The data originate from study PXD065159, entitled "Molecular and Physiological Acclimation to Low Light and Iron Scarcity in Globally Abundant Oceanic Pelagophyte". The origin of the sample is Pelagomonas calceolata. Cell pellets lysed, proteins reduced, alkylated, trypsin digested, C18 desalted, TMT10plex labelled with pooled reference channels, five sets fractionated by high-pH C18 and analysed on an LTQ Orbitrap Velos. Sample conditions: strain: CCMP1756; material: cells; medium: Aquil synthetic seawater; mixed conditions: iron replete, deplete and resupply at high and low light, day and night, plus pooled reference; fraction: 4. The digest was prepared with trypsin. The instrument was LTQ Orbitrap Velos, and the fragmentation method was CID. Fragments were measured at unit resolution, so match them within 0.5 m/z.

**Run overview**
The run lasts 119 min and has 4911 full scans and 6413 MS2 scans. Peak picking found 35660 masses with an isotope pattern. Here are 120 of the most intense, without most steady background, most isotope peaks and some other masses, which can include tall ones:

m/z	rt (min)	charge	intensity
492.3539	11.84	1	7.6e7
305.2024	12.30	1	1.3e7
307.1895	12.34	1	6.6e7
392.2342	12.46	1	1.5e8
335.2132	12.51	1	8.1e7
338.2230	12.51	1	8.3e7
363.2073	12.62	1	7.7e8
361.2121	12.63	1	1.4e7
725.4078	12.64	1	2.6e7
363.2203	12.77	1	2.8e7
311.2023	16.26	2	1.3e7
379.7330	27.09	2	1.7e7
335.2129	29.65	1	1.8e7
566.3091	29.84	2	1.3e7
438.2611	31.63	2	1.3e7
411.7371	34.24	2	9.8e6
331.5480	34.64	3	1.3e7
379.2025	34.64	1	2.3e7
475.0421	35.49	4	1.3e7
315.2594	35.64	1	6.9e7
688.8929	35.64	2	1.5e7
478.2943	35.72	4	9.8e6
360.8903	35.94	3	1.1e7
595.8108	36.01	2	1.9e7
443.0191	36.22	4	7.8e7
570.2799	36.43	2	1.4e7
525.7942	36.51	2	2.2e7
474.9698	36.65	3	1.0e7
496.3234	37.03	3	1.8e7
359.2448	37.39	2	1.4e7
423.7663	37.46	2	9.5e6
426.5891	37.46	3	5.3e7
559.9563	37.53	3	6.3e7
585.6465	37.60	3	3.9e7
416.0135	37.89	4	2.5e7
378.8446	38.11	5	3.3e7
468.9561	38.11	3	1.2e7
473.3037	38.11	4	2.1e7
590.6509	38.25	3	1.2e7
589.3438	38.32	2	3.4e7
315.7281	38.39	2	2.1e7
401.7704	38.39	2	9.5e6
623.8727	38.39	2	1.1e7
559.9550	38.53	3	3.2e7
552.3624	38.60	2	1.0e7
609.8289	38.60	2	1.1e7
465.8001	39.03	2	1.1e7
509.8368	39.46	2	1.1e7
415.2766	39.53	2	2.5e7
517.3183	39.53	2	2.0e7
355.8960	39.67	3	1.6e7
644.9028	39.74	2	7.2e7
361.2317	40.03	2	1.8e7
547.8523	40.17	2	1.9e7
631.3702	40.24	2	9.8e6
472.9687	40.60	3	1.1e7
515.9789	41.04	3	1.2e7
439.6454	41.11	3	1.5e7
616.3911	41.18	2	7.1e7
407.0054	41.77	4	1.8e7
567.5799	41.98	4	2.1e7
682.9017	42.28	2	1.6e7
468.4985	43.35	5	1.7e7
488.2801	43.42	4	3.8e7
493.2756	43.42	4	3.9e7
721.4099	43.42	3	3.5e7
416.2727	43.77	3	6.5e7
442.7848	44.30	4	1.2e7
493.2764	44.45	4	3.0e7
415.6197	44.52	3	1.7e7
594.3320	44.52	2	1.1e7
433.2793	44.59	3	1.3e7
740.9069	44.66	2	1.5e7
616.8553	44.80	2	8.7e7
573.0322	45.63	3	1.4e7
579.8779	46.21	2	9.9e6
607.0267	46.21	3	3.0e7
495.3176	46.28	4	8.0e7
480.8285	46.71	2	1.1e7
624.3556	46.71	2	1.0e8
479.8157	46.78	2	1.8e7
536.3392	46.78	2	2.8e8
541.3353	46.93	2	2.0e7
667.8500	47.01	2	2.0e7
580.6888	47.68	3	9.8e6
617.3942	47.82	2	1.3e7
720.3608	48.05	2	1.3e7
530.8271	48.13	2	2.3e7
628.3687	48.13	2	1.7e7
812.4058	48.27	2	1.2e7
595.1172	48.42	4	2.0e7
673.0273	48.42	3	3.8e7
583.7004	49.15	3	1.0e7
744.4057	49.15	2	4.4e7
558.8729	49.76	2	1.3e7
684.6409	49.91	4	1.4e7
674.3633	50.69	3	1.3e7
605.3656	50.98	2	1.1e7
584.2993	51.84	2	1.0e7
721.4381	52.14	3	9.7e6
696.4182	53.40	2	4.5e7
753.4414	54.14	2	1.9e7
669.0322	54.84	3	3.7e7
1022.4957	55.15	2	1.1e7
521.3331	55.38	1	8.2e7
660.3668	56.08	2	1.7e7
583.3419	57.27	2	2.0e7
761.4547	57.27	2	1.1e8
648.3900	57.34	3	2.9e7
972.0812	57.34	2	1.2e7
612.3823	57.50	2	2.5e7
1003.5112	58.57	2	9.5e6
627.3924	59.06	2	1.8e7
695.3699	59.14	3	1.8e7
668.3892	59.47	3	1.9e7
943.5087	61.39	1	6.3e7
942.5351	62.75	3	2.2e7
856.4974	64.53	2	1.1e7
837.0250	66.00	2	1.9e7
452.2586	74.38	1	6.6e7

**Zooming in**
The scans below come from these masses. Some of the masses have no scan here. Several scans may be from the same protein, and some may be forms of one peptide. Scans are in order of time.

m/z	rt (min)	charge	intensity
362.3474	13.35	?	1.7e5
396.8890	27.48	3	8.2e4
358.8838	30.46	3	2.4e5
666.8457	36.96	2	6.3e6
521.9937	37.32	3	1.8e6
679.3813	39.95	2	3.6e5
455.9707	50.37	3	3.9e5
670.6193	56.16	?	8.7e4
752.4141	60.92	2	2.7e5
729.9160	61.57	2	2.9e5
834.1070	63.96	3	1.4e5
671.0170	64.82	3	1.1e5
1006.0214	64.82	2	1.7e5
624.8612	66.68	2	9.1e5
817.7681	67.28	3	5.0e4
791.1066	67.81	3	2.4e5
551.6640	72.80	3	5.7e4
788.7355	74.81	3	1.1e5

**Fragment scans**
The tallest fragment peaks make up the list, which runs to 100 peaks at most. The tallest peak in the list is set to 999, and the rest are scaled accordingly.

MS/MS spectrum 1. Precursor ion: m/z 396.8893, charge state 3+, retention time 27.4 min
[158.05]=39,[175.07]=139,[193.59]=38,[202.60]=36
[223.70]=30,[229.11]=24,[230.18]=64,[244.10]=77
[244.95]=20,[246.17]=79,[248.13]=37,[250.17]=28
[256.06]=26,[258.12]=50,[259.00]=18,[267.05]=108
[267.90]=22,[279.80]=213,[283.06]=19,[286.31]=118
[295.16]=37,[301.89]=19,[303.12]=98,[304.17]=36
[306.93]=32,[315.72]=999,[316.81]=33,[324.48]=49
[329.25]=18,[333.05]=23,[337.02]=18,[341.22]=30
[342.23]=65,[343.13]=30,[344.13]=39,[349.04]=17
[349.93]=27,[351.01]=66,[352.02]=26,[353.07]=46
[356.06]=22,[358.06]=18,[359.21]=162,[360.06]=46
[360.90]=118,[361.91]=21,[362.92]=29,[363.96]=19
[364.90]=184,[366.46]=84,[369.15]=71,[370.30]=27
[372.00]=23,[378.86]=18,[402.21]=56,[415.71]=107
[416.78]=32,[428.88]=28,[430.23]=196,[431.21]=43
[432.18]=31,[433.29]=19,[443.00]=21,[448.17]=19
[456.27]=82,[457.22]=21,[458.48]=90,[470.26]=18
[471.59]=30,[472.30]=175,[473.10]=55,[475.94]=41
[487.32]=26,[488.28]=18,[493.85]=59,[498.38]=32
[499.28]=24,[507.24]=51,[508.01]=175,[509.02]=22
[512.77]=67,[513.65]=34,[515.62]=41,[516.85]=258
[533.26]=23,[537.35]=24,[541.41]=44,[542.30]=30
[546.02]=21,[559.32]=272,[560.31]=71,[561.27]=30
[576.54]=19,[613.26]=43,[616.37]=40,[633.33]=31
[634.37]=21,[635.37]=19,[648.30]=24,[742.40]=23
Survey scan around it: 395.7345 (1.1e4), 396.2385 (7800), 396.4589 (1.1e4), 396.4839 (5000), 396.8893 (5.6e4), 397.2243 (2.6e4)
Fragment ions:
175.07,y1
246.17,y2
315.72,y5 2+
559.32,b3
472.30,b6 2+
508.01,b7 2+
359.21,y3 or b1
415.71,y7 2+ or b5 2+
560.31,b3 isotope
What it could be:
  (tmt)-EEADRLAR (prob. 95%)
From: EF-hand domain-containing protein (PCAL00307_LOCUS9719, A0A7S3ZUG2)

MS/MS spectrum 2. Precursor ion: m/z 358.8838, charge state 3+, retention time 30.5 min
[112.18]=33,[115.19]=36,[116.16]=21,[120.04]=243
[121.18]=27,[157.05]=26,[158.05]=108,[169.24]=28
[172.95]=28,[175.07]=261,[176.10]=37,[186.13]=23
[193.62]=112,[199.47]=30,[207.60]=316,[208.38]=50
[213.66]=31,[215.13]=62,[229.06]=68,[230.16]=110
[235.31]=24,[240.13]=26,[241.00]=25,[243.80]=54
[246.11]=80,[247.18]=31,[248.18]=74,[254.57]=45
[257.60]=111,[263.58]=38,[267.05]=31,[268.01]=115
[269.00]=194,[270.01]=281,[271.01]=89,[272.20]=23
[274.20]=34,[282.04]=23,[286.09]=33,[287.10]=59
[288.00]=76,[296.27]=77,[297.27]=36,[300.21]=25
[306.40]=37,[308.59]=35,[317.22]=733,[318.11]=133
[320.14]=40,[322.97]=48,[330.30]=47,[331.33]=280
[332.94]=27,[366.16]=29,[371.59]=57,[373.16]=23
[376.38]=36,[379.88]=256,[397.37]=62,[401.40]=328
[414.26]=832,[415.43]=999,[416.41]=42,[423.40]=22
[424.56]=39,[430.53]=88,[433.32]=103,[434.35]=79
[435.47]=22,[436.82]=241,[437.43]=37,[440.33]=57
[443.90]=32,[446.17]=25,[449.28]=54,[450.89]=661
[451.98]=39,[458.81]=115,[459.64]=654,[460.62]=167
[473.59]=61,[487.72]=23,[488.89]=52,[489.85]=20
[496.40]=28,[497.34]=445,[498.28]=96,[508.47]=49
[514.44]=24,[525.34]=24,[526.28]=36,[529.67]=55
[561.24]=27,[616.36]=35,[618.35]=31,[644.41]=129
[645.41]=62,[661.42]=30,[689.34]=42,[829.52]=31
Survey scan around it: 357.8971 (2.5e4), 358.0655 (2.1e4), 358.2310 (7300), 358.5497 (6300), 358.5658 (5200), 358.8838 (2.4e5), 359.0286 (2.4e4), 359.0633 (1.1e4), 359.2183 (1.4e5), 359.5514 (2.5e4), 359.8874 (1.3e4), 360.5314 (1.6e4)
Fragment ions:
175.07,y1
246.11,y2
317.22,y3
414.26,y4
207.60,y4 2+
561.24,y5
618.35,y6
689.34,y7
193.62,b1 2+
514.44,b3
257.60,b3 2+
661.42,b4
331.33,b4 2+
379.88,b5 2+
829.52,b6
415.43,b6 2+
450.89,b7 2+
158.05,y1-NH3
497.34,b3-NH3
120.04,immonium F
498.28,b3-NH3 isotope
What it could be:
  (tmt)-RAGFPAAR (prob. 99%)
From: DNA damage-binding protein 1 (PECAL_3P18210, A0A8J2SGG8)

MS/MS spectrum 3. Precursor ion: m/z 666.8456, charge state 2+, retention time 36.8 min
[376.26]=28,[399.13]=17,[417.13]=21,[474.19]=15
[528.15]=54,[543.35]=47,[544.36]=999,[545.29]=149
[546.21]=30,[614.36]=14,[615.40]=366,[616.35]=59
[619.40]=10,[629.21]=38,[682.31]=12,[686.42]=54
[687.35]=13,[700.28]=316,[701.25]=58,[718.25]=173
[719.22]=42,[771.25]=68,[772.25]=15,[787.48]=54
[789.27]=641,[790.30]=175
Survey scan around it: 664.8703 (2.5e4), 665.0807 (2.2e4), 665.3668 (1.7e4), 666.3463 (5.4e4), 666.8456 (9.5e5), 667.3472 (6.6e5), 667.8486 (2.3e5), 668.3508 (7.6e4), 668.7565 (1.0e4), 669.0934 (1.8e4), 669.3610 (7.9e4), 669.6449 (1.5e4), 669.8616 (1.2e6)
Fragment ions: no ion series assigned
What it could be: none found

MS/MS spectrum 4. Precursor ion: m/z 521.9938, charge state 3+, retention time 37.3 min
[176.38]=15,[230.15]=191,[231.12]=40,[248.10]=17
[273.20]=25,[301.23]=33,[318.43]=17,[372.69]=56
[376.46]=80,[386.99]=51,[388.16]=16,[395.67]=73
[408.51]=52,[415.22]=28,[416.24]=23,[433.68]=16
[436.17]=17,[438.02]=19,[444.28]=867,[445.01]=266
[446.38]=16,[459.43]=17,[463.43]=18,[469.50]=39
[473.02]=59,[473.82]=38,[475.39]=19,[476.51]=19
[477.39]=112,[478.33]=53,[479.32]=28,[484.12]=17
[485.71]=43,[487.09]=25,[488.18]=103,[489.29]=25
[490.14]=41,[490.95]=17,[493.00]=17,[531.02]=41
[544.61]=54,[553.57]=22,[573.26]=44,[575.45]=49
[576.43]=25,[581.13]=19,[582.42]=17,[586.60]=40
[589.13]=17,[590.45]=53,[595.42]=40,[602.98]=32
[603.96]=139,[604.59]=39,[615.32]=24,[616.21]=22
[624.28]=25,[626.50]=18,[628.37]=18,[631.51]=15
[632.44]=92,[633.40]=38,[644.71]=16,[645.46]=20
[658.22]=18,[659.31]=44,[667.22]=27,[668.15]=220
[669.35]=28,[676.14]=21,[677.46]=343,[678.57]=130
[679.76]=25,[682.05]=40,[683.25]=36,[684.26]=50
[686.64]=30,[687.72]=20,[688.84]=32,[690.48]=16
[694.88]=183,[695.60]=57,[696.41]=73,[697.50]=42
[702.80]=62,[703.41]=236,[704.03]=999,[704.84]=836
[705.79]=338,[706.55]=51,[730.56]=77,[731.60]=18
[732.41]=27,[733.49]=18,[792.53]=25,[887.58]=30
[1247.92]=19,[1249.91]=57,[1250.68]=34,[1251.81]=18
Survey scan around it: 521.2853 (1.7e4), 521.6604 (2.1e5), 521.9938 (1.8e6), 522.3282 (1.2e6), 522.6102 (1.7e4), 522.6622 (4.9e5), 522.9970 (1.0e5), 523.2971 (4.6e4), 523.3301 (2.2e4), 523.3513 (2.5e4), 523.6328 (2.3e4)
Fragment ions:
376.46,y1
477.39,y2
590.45,y3
677.46,y4
792.53,y5
575.45,y6 2+
632.44,y7 2+
301.23,b1
415.22,b2
887.58,b4
444.28,b4 2+
488.18,b5 2+
544.61,b6 2+
273.20,a1
678.57,y4 isotope
What it could be:
  (tmt)-ANK(tmt)DSLTK(tmt) (prob. 99%)
From: peptidylprolyl isomerase (PECAL_1P10620, A0A8J2S6H1)

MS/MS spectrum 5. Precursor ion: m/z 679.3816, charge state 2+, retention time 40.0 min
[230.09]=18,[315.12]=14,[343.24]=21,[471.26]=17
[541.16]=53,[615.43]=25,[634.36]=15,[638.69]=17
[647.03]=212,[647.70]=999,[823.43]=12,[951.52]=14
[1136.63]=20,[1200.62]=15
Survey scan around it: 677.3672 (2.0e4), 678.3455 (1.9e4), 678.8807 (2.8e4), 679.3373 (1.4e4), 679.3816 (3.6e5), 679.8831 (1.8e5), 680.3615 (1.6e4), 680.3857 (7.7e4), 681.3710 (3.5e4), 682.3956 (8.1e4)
Fragment ions:
343.24,b1
471.26,b2
634.36,b3
What it could be:
  (tmt)-IQYGGSM(ox)K(tmt) (prob. 90%)
From: Triosephosphate isomerase (PCAL00307_LOCUS16101, A0A7S4EAR8)

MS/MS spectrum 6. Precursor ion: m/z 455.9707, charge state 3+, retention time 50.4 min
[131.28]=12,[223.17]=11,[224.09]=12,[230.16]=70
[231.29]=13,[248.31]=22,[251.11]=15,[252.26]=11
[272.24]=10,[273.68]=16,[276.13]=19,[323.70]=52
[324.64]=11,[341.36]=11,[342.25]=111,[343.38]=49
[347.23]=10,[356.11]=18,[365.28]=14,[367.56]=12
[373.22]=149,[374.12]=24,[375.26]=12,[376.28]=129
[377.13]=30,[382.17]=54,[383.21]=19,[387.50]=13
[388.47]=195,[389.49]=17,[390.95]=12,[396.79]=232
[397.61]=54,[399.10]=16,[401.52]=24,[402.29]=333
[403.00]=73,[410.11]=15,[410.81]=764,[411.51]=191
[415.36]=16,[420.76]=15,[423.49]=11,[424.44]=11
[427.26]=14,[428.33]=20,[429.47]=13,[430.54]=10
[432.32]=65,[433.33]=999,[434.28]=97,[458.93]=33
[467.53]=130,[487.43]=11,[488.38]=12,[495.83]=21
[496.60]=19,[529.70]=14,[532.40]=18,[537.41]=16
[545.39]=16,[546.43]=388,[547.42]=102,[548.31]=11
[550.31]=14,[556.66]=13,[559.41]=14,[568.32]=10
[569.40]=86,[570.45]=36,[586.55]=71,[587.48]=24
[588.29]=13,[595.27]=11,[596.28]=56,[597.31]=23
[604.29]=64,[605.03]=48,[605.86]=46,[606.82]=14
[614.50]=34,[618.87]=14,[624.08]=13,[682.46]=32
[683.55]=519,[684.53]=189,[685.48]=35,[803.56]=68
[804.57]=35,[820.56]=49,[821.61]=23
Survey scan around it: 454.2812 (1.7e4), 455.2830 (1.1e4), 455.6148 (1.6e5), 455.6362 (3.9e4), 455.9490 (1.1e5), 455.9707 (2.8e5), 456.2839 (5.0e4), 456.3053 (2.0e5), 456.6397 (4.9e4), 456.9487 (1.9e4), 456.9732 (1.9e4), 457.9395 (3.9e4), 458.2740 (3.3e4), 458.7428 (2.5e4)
Fragment ions:
376.28,y1
433.33,y2
546.43,y3
569.40,b3
820.56,b5
410.81,b5 2+
467.53,b6 2+
495.83,b7 2+
803.56,b5-NH3
428.33,a2
683.55,b4 or y4
377.13,y1 isotope
434.28,y2 isotope
547.42,y3 isotope
570.45,b3 isotope
804.57,b5-NH3 isotope
821.61,b5 isotope
What it could be:
  (tmt)-LIINHLGK(tmt) (prob. 99%)
From: CCT-theta (PECAL_6P10660, A0A8J2T2J6)

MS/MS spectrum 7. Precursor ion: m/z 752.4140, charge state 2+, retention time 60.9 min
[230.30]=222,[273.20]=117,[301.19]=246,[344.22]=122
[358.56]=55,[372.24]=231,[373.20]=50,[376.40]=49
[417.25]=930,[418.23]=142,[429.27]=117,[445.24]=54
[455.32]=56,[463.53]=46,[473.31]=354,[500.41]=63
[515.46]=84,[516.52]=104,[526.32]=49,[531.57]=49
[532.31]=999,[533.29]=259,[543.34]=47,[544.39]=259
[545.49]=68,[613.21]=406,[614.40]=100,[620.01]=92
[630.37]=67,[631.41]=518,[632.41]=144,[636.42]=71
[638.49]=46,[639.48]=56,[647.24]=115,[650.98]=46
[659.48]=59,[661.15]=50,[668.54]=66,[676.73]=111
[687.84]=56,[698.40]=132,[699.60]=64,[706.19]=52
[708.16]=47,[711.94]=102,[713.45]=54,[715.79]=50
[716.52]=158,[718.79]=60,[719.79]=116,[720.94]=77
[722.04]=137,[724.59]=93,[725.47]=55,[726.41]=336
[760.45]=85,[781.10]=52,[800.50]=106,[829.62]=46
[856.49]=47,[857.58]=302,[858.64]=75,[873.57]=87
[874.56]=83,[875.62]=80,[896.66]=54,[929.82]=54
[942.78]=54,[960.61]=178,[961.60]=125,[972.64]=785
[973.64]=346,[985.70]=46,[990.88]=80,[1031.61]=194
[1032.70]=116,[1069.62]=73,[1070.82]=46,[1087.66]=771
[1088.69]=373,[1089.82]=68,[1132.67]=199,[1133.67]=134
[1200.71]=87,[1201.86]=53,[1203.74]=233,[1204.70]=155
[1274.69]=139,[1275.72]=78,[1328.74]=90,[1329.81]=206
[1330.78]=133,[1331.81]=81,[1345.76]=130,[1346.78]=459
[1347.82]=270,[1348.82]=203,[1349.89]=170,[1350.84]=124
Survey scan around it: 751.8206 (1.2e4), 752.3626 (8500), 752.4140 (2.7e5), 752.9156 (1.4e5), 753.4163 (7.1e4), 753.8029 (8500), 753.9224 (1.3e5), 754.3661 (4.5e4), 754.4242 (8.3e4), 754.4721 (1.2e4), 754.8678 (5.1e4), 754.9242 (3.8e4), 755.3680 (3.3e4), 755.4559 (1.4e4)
Fragment ions:
417.25,y3
532.31,y4
647.24,y5
760.45,y6
873.57,y7
960.61,y8
1031.61,y9
1132.67,y10
1203.74,y11
301.19,b1
372.24,b2
473.31,b3
544.39,b4
631.41,b5
857.58,b7
972.64,b8
1087.66,b9
1200.71,b10
1329.81,b11
630.37,y5-NH3
856.49,y7-NH3
455.32,b3-H2O
526.32,b4-H2O
726.41,b6-H2O
1069.62,b9-H2O
273.20,a1
344.22,a2
716.52,a6
829.62,a7
516.52,y9 2+ or a4
373.20,b2 isotope
418.23,y3 isotope
533.29,y4 isotope
545.49,b4 isotope
632.41,b5 isotope
858.64,b7 isotope
961.60,y8 isotope
973.64,b8 isotope
1032.70,y9 isotope
1088.69,b9 isotope
1133.67,y10 isotope
1201.86,b10 isotope
1204.70,y11 isotope
1330.78,b11 isotope
What it could be:
  (tmt)-AATASLIDDLER (prob. 99%)
From: CCT-theta (PECAL_6P10660, A0A8J2T2J6)

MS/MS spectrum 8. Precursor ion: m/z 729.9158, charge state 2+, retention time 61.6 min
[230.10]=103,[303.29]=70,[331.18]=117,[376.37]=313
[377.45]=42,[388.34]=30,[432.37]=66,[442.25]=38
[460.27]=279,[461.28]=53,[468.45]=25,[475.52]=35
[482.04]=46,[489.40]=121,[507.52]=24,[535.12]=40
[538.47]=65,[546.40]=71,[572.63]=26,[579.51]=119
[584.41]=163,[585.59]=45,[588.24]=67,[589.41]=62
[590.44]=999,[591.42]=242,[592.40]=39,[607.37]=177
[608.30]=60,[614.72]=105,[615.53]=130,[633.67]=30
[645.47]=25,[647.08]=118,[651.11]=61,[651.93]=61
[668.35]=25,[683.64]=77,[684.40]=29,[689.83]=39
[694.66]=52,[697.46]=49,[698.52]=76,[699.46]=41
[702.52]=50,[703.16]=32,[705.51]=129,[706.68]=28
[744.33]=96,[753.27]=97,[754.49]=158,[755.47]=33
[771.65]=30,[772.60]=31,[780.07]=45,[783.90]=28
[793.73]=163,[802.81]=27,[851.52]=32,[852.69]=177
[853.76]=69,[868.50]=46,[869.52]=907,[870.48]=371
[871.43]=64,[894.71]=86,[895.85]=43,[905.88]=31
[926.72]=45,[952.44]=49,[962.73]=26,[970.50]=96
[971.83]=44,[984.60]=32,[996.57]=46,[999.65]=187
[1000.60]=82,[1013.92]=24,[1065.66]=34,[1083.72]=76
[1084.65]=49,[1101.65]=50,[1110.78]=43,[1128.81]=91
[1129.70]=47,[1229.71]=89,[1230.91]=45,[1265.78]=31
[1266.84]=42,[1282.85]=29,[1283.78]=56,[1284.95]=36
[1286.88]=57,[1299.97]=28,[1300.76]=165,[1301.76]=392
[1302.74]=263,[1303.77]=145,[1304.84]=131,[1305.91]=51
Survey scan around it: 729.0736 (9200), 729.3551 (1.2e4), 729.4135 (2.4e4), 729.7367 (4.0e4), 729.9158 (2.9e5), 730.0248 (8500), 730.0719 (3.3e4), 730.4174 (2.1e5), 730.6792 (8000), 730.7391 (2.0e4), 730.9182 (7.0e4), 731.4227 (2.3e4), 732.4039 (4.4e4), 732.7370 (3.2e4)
Fragment ions:
376.37,y1
489.40,y2
590.44,y3
705.51,y4
852.69,y5
999.65,y6
1128.81,y7
331.18,b1
460.27,b2
607.37,b3
754.49,b4
869.52,b5
970.50,b6
1083.72,b7
442.25,b2-H2O
851.52,b5-H2O
952.44,b6-H2O
1065.66,b7-H2O
303.29,a1
432.37,a2
579.51,a3
377.45,y1 isotope
461.28,b2 isotope
591.42,y3 isotope
608.30,b3 isotope
706.68,y4 isotope
755.47,b4 isotope
853.76,y5 isotope
870.48,b5 isotope
1000.60,y6 isotope
1084.65,b7 isotope
1129.70,y7 isotope
What it could be:
  (tmt)-TEFFDTLK(tmt) (prob. 99%)
From: Poly(A) polymerase (PCAL00307_LOCUS3045, A0A7S3ZM27)

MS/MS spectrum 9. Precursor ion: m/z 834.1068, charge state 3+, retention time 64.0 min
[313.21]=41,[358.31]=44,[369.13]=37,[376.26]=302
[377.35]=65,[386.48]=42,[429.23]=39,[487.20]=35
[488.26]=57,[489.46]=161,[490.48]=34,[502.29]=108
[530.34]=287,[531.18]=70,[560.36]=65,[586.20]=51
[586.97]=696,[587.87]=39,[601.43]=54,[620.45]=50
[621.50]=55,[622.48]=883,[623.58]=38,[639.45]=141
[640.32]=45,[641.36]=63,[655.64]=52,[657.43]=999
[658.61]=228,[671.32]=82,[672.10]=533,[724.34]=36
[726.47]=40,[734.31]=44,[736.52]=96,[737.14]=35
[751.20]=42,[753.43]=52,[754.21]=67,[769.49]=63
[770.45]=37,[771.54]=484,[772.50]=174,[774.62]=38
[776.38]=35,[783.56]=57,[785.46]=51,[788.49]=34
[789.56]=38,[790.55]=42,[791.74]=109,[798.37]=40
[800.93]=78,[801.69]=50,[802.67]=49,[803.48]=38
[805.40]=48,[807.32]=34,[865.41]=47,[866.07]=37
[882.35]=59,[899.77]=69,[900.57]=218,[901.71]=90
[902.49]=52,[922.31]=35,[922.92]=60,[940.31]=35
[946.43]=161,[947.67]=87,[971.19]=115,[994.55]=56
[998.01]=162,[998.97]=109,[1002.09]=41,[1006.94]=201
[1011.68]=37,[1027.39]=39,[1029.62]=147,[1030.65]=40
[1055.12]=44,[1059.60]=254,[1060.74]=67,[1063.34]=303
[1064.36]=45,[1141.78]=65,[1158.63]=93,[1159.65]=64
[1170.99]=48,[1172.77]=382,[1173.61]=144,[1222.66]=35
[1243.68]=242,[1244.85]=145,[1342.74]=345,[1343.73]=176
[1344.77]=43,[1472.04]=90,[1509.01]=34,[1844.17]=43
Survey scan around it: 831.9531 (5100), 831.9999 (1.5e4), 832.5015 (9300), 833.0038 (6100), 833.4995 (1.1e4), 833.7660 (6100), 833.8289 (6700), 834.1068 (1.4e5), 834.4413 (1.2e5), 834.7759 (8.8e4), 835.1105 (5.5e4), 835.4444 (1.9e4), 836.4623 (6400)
Fragment ions:
376.26,y1
489.46,y2
560.36,y3
657.43,y4
771.54,y5
900.57,y6
1029.62,y7
1158.63,y8
946.43,b6
1059.60,b7
530.34,b7 2+
1172.77,b8
586.97,b8 2+
1243.68,b9
622.48,b9 2+
1342.74,b10
672.10,b10 2+
736.52,b11 2+
800.93,b12 2+
865.41,b13 2+
971.19,b15 2+
1006.94,b16 2+
1063.34,b17 2+
358.31,y1-H2O
639.45,y4-H2O
1011.68,y7-H2O
377.35,y1 isotope
490.48,y2 isotope
640.32,y4-H2O isotope
658.61,y4 isotope
772.50,y5 isotope
901.71,y6 isotope
1030.65,y7 isotope
1060.74,b7 isotope
1159.65,y8 isotope
1173.61,b8 isotope
1244.85,b9 isotope
1343.73,b10 isotope
What it could be:
  (tmt)-EAEEEELLAVEEENPALK(tmt) (prob. 99%)
From: Poly(A) polymerase (PCAL00307_LOCUS3045, A0A7S3ZM27)

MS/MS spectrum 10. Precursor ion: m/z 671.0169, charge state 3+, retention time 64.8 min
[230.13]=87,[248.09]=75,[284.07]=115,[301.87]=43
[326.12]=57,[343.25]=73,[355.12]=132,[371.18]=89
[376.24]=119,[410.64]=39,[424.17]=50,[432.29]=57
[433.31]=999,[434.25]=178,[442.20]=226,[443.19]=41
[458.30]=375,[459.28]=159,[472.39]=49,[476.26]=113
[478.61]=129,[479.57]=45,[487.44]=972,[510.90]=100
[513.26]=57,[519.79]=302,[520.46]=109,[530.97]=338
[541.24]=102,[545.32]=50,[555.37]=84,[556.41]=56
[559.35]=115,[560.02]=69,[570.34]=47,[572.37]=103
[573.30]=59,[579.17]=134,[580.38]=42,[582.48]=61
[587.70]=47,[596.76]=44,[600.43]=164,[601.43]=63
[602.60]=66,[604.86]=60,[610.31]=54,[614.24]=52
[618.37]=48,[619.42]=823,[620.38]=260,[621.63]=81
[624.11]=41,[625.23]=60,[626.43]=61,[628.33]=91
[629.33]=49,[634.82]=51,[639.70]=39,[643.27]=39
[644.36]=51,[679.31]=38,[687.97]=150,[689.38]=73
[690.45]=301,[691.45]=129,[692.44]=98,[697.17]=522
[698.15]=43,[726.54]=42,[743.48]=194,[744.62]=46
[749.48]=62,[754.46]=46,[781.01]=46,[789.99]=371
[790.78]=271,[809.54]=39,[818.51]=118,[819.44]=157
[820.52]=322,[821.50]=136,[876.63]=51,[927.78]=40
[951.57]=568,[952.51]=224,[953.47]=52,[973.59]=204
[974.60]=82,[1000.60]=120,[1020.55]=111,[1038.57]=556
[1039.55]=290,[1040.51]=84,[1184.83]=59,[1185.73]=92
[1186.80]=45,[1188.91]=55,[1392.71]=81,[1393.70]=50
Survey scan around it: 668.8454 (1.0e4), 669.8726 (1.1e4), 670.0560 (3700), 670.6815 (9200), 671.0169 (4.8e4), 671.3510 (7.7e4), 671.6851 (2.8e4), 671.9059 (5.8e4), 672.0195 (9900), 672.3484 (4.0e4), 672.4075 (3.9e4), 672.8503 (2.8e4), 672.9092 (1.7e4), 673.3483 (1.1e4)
Fragment ions:
376.24,y1
433.31,y2
619.42,y3
690.45,y4
819.44,y5
876.63,y6
973.59,y7
487.44,y7 2+
530.97,y8 2+
749.48,b5
820.52,b6
951.57,b7
476.26,b7 2+
1038.57,b8
519.79,b8 2+
1392.71,b12
697.17,b12 2+
789.99,b13 2+
1020.55,b8-H2O
510.90,b8-H2O 2+
559.35,b9-H2O 2+
687.97,b12-H2O 2+
781.01,b13-H2O 2+
434.25,y2 isotope
620.38,y3 isotope
691.45,y4 isotope
821.50,b6 isotope
952.51,b7 isotope
974.60,y7 isotope
1039.55,b8 isotope
1393.70,b12 isotope
What it could be:
  (tmt)-FSDLGAMSPGEAWGK(tmt) (prob. 99%)
From: Uncharacterized protein (PECAL_1P02550, A0A8J2SAN6)

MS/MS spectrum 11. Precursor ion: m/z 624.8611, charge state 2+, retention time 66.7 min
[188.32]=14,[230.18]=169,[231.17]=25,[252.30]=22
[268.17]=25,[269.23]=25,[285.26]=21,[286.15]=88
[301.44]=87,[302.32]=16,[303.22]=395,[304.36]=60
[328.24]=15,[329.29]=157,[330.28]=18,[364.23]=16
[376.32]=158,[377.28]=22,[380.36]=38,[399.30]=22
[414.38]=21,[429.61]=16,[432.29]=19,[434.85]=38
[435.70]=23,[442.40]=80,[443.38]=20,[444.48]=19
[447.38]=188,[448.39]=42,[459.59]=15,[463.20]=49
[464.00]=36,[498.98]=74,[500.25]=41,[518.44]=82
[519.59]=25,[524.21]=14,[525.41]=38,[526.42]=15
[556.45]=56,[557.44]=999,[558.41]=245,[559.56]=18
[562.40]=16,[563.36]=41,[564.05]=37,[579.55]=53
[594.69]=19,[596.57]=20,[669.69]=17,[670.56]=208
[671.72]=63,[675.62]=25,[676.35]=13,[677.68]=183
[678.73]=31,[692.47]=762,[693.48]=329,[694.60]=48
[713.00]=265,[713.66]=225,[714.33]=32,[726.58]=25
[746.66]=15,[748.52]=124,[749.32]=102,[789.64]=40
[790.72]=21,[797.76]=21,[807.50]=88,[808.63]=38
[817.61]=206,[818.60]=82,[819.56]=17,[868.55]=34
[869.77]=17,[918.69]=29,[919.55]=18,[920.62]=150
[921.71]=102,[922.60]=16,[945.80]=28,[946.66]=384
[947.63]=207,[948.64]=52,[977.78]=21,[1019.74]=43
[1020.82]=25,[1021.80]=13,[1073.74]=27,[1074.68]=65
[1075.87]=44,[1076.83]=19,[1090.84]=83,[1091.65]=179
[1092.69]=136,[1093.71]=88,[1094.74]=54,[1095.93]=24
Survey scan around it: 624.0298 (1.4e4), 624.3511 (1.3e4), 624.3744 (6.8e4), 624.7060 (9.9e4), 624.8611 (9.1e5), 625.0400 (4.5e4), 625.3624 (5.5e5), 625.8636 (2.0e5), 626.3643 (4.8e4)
Fragment ions:
303.22,y2
432.29,y3
692.47,y5
807.50,y6
920.62,y7
329.29,b1
442.40,b2
557.44,b3
670.56,b4
817.61,b5
946.66,b6
1074.68,b7
285.26,y2-H2O
286.15,y2-NH3
301.44,a1
918.69,a6
443.38,b2 isotope
558.41,b3 isotope
671.72,b4 isotope
693.48,y5 isotope
808.63,y6 isotope
818.60,b5 isotope
921.71,y7 isotope
947.63,b6 isotope
1075.87,b7 isotope
What it could be:
  (tmt)-VLDLFEQR (prob. 99%)
From: C-CAP/cofactor C-like domain-containing protein (PECAL_5P07310, A0A8J2SYG5)

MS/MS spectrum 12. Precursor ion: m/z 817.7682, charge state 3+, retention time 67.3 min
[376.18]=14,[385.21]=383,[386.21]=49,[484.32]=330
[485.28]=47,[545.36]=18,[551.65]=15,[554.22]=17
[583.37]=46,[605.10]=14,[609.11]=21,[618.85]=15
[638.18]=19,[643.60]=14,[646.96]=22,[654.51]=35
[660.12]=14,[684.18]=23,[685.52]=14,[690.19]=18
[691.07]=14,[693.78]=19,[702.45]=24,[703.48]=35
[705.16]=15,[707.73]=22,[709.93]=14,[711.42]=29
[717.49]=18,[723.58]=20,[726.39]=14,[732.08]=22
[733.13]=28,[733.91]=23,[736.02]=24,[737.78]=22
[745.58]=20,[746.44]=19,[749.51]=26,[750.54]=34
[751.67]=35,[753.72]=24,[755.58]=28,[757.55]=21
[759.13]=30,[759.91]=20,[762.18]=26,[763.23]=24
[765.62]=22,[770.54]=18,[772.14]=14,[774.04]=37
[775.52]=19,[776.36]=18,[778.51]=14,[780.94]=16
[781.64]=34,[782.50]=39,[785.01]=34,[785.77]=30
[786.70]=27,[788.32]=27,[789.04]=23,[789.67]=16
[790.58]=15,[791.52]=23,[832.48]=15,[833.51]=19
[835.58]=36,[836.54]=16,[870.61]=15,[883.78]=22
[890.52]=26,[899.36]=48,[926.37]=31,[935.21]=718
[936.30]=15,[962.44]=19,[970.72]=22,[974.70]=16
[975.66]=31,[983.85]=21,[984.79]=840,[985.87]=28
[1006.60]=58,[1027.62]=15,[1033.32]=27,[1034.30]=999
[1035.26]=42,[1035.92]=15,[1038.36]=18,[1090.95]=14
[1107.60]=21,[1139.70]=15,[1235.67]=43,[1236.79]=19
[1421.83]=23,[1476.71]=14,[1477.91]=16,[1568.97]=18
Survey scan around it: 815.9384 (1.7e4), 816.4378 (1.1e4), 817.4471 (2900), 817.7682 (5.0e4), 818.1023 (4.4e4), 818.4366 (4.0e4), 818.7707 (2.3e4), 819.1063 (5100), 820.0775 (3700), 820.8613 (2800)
Fragment ions:
385.21,y3
484.32,y4
583.37,y5
654.51,y6
782.50,y7
759.13,y14 2+
749.51,b4
1006.60,b7
1107.60,b8
1235.67,b9
646.96,b10 2+
1421.83,b11
711.42,b11 2+
785.01,b12 2+
835.58,b13 2+
935.21,b15 2+
984.79,b16 2+
1034.30,b17 2+
890.52,b14-H2O 2+
386.21,y3 isotope
485.28,y4 isotope
1236.79,b9 isotope
What it could be:
  (tmt)-IFVC(cam)DAATQGEFTQAVVPLR (prob. 99%)
From: DNA damage-binding protein 1 (PECAL_3P18210, A0A8J2SGG8)

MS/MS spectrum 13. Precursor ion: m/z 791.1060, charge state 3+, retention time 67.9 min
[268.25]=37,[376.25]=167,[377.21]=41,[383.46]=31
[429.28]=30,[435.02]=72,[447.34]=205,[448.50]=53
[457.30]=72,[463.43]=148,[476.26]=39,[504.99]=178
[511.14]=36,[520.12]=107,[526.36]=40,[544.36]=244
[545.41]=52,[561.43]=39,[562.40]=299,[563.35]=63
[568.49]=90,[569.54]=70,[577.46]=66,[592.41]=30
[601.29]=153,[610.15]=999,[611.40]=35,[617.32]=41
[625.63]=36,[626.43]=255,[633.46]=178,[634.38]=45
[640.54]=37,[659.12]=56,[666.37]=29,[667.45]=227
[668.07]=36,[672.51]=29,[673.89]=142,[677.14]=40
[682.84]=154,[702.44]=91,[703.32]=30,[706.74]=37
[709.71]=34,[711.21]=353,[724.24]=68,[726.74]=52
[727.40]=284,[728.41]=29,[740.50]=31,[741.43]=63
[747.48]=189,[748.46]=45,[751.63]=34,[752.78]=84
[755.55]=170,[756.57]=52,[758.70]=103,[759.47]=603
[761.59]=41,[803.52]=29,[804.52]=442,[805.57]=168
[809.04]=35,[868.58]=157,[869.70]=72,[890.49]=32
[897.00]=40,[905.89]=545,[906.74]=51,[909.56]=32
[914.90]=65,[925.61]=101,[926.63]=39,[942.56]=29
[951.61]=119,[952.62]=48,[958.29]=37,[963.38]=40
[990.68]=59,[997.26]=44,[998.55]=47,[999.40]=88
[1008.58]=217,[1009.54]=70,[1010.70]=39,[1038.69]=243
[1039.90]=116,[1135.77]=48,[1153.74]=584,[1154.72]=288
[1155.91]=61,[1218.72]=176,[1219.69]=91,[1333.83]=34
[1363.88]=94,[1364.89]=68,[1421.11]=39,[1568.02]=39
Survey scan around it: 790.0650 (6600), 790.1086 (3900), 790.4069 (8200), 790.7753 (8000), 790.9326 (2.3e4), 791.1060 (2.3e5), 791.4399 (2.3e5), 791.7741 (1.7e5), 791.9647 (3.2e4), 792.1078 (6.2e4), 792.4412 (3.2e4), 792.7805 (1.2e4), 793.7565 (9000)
Fragment ions:
376.25,y1
447.34,y2
562.40,y3
633.46,y4
747.48,y5
804.52,y6
951.61,y7
1008.58,y8
504.99,y8 2+
561.43,y9 2+
1218.72,y10
610.15,y10 2+
1333.83,y11
667.45,y11 2+
752.78,y13 2+
809.04,y14 2+
958.29,y17 2+
457.30,b3
544.36,b4
755.55,b6
868.58,b7
925.61,b8
463.43,b8 2+
1038.69,b9
1153.74,b10
577.46,b10 2+
1363.88,b12
682.84,b12 2+
711.21,b13 2+
1568.02,b14
905.89,b17 2+
998.55,b19 2+
526.36,b4-H2O
568.49,b10-H2O 2+
377.21,y1 isotope
448.50,y2 isotope
563.35,y3 isotope
634.38,y4 isotope
748.46,y5 isotope
756.57,b6 isotope
805.57,y6 isotope
869.70,b7 isotope
926.63,b8 isotope
952.62,y7 isotope
1009.54,y8 isotope
1154.72,b10 isotope
1219.69,y10 isotope
1364.89,b12 isotope
What it could be:
  (tmt)-GGLSPNLGLDPLGFGNADAK(tmt) (prob. 99%)
From: Uncharacterized protein (PECAL_1P02550, A0A8J2SAN6)

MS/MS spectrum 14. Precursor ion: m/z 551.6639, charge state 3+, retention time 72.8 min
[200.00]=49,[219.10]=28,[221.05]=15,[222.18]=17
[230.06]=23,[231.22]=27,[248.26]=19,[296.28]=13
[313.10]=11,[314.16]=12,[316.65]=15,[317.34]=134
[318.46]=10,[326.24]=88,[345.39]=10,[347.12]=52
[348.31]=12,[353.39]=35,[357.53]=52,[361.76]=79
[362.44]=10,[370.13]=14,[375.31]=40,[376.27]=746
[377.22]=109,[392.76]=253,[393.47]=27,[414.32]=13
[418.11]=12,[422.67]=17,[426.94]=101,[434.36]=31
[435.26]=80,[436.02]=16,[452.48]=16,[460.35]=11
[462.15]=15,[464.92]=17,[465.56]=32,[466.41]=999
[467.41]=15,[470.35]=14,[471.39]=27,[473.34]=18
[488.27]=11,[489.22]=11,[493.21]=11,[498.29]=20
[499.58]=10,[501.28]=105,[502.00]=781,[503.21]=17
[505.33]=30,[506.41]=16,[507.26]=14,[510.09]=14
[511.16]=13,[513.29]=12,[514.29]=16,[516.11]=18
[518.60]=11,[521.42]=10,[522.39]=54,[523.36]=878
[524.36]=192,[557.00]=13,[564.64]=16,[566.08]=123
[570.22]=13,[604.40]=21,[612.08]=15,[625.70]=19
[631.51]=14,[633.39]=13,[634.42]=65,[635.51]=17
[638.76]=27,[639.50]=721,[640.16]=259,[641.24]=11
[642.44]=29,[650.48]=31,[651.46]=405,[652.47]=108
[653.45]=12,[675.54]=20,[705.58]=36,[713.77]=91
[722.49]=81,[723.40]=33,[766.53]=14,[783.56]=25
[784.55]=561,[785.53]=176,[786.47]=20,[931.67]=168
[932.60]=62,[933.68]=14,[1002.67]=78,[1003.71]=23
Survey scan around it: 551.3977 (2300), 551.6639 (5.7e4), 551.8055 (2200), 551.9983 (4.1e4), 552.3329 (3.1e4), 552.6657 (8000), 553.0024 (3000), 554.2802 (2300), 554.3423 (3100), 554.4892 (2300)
Fragment ions:
376.27,y1
523.36,y2
651.46,y3
326.24,y3 2+
722.49,y4
361.76,y4 2+
435.26,y5 2+
642.44,b4
357.53,b5 2+
784.55,b6
392.76,b6 2+
931.67,b7
466.41,b7 2+
1002.67,b8
502.00,b8 2+
566.08,b9 2+
639.50,b10 2+
634.42,y3-NH3
377.22,y1 isotope
524.36,y2 isotope
635.51,y3-NH3 isotope
652.47,y3 isotope
723.40,y4 isotope
785.53,b6 isotope
932.60,b7 isotope
1003.71,b8 isotope
What it could be:
  (tmt)-AILDAAFAQFK(tmt) (prob. 99%)
From: peptidylprolyl isomerase (PECAL_1P10620, A0A8J2S6H1)

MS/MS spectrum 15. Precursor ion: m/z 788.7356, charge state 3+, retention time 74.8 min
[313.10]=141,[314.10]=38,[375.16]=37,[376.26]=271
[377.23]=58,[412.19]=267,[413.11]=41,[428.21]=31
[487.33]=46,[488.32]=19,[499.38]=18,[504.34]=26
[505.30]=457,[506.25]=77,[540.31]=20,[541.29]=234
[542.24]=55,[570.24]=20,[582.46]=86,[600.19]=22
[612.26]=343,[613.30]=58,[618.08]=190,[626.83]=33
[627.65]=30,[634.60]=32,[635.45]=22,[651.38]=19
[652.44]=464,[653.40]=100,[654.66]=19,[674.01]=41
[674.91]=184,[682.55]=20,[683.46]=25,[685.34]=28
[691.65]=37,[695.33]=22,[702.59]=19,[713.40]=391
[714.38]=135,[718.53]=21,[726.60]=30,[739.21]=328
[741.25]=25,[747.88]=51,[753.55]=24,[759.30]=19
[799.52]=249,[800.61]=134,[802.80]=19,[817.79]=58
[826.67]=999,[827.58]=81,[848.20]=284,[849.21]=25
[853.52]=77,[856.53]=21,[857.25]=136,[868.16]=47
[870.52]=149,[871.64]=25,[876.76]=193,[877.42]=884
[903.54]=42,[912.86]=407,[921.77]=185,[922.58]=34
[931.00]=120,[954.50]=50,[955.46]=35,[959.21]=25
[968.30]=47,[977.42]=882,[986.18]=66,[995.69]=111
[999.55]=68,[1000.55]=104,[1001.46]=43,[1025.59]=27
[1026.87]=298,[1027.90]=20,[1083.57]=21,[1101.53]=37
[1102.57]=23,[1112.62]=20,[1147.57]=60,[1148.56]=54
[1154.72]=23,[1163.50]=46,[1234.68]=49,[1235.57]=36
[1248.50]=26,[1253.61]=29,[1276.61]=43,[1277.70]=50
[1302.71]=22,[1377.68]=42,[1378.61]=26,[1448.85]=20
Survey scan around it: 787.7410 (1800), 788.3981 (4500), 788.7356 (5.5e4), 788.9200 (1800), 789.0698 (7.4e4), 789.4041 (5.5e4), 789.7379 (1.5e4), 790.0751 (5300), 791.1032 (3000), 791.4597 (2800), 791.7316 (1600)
Fragment ions:
376.26,y1
505.30,y2
652.44,y3
799.52,y4
870.52,y5
999.55,y6
1112.62,y7
826.67,y13 2+
877.42,y14 2+
912.86,y15 2+
977.42,y16 2+
1026.87,y17 2+
313.10,b3
412.19,b4
541.29,b5
612.26,b6
713.40,b7
626.83,b13 2+
683.46,b14 2+
747.88,b15 2+
857.25,b17 2+
487.33,y2-H2O
695.33,b7-H2O
1163.50,b12-H2O
582.46,b12-H2O 2+
618.08,b13-H2O 2+
848.20,b17-H2O 2+
377.23,y1 isotope
413.11,b4 isotope
506.25,y2 isotope
542.24,b5 isotope
613.30,b6 isotope
653.40,y3 isotope
714.38,b7 isotope
800.61,y4 isotope
871.64,y5 isotope
What it could be:
  (ac)-AAQVEATPNDAAALEAFFEK(tmt) (prob. 99%)
From: DNA/pantothenate metabolism flavoprotein C-terminal domain-containing protein (PECAL_4P05350, A0A8J2X0B2)

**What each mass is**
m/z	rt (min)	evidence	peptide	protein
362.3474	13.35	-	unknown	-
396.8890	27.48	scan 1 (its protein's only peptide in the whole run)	(tmt)-EEADRLAR	EF-hand domain-containing protein (A0A7S3ZUG2) (rests on one peptide)
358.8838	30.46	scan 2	(tmt)-RAGFPAAR	DNA damage-binding protein 1 (A0A8J2SGG8)
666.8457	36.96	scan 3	unknown	-
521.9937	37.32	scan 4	(tmt)-ANK(tmt)DSLTK(tmt)	peptidylprolyl isomerase (A0A8J2S6H1)
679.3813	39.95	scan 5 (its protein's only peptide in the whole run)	(tmt)-IQYGGSM(ox)K(tmt)	Triosephosphate isomerase (A0A7S4EAR8) (rests on one peptide)
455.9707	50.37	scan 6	(tmt)-LIINHLGK(tmt)	CCT-theta (A0A8J2T2J6)
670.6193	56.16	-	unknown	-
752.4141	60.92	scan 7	(tmt)-AATASLIDDLER	CCT-theta (A0A8J2T2J6)
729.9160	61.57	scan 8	(tmt)-TEFFDTLK(tmt)	Poly(A) polymerase (A0A7S3ZM27)
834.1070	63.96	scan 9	(tmt)-EAEEEELLAVEEENPALK(tmt)	Poly(A) polymerase (A0A7S3ZM27)
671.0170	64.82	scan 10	(tmt)-FSDLGAMSPGEAWGK(tmt)	Uncharacterized protein (A0A8J2SAN6)
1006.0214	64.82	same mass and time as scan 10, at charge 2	(tmt)-FSDLGAMSPGEAWGK(tmt)	Uncharacterized protein (A0A8J2SAN6)
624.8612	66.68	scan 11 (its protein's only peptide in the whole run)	(tmt)-VLDLFEQR	C-CAP/cofactor C-like domain-containing protein (A0A8J2SYG5) (rests on one peptide)
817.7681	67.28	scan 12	(tmt)-IFVC(cam)DAATQGEFTQAVVPLR	DNA damage-binding protein 1 (A0A8J2SGG8)
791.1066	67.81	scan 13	(tmt)-GGLSPNLGLDPLGFGNADAK(tmt)	Uncharacterized protein (A0A8J2SAN6)
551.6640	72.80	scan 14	(tmt)-AILDAAFAQFK(tmt)	peptidylprolyl isomerase (A0A8J2S6H1)
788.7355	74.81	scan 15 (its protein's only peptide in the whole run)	(ac)-AAQVEATPNDAAALEAFFEK(tmt)	DNA/pantothenate metabolism flavoprotein C-terminal domain-containing protein (A0A8J2X0B2) (rests on one peptide)

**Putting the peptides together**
- Scans 2 and 12: 2 peptides of DNA damage-binding protein 1 (PECAL_3P18210, A0A8J2SGG8). These scans cover residues 274-281 and 777-796 of its 1219 residues.
- Scans 4 and 14: 2 peptides of peptidylprolyl isomerase (PECAL_1P10620, A0A8J2S6H1). These scans cover residues 244-262 of its 343 residues.
- Scans 6 and 7: 2 peptides of CCT-theta (PECAL_6P10660, A0A8J2T2J6). These scans cover residues 55-62 and 384-395 of its 538 residues.
- Scans 8 and 9: 2 peptides of Poly(A) polymerase (PCAL00307_LOCUS3045, A0A7S3ZM27). These scans cover residues 112-119 and 516-533 of its 609 residues.
- Scans 10 and 13: 2 peptides of Uncharacterized protein (PECAL_1P02550, A0A8J2SAN6). These scans cover residues 132-146 and 184-203 of its 240 residues.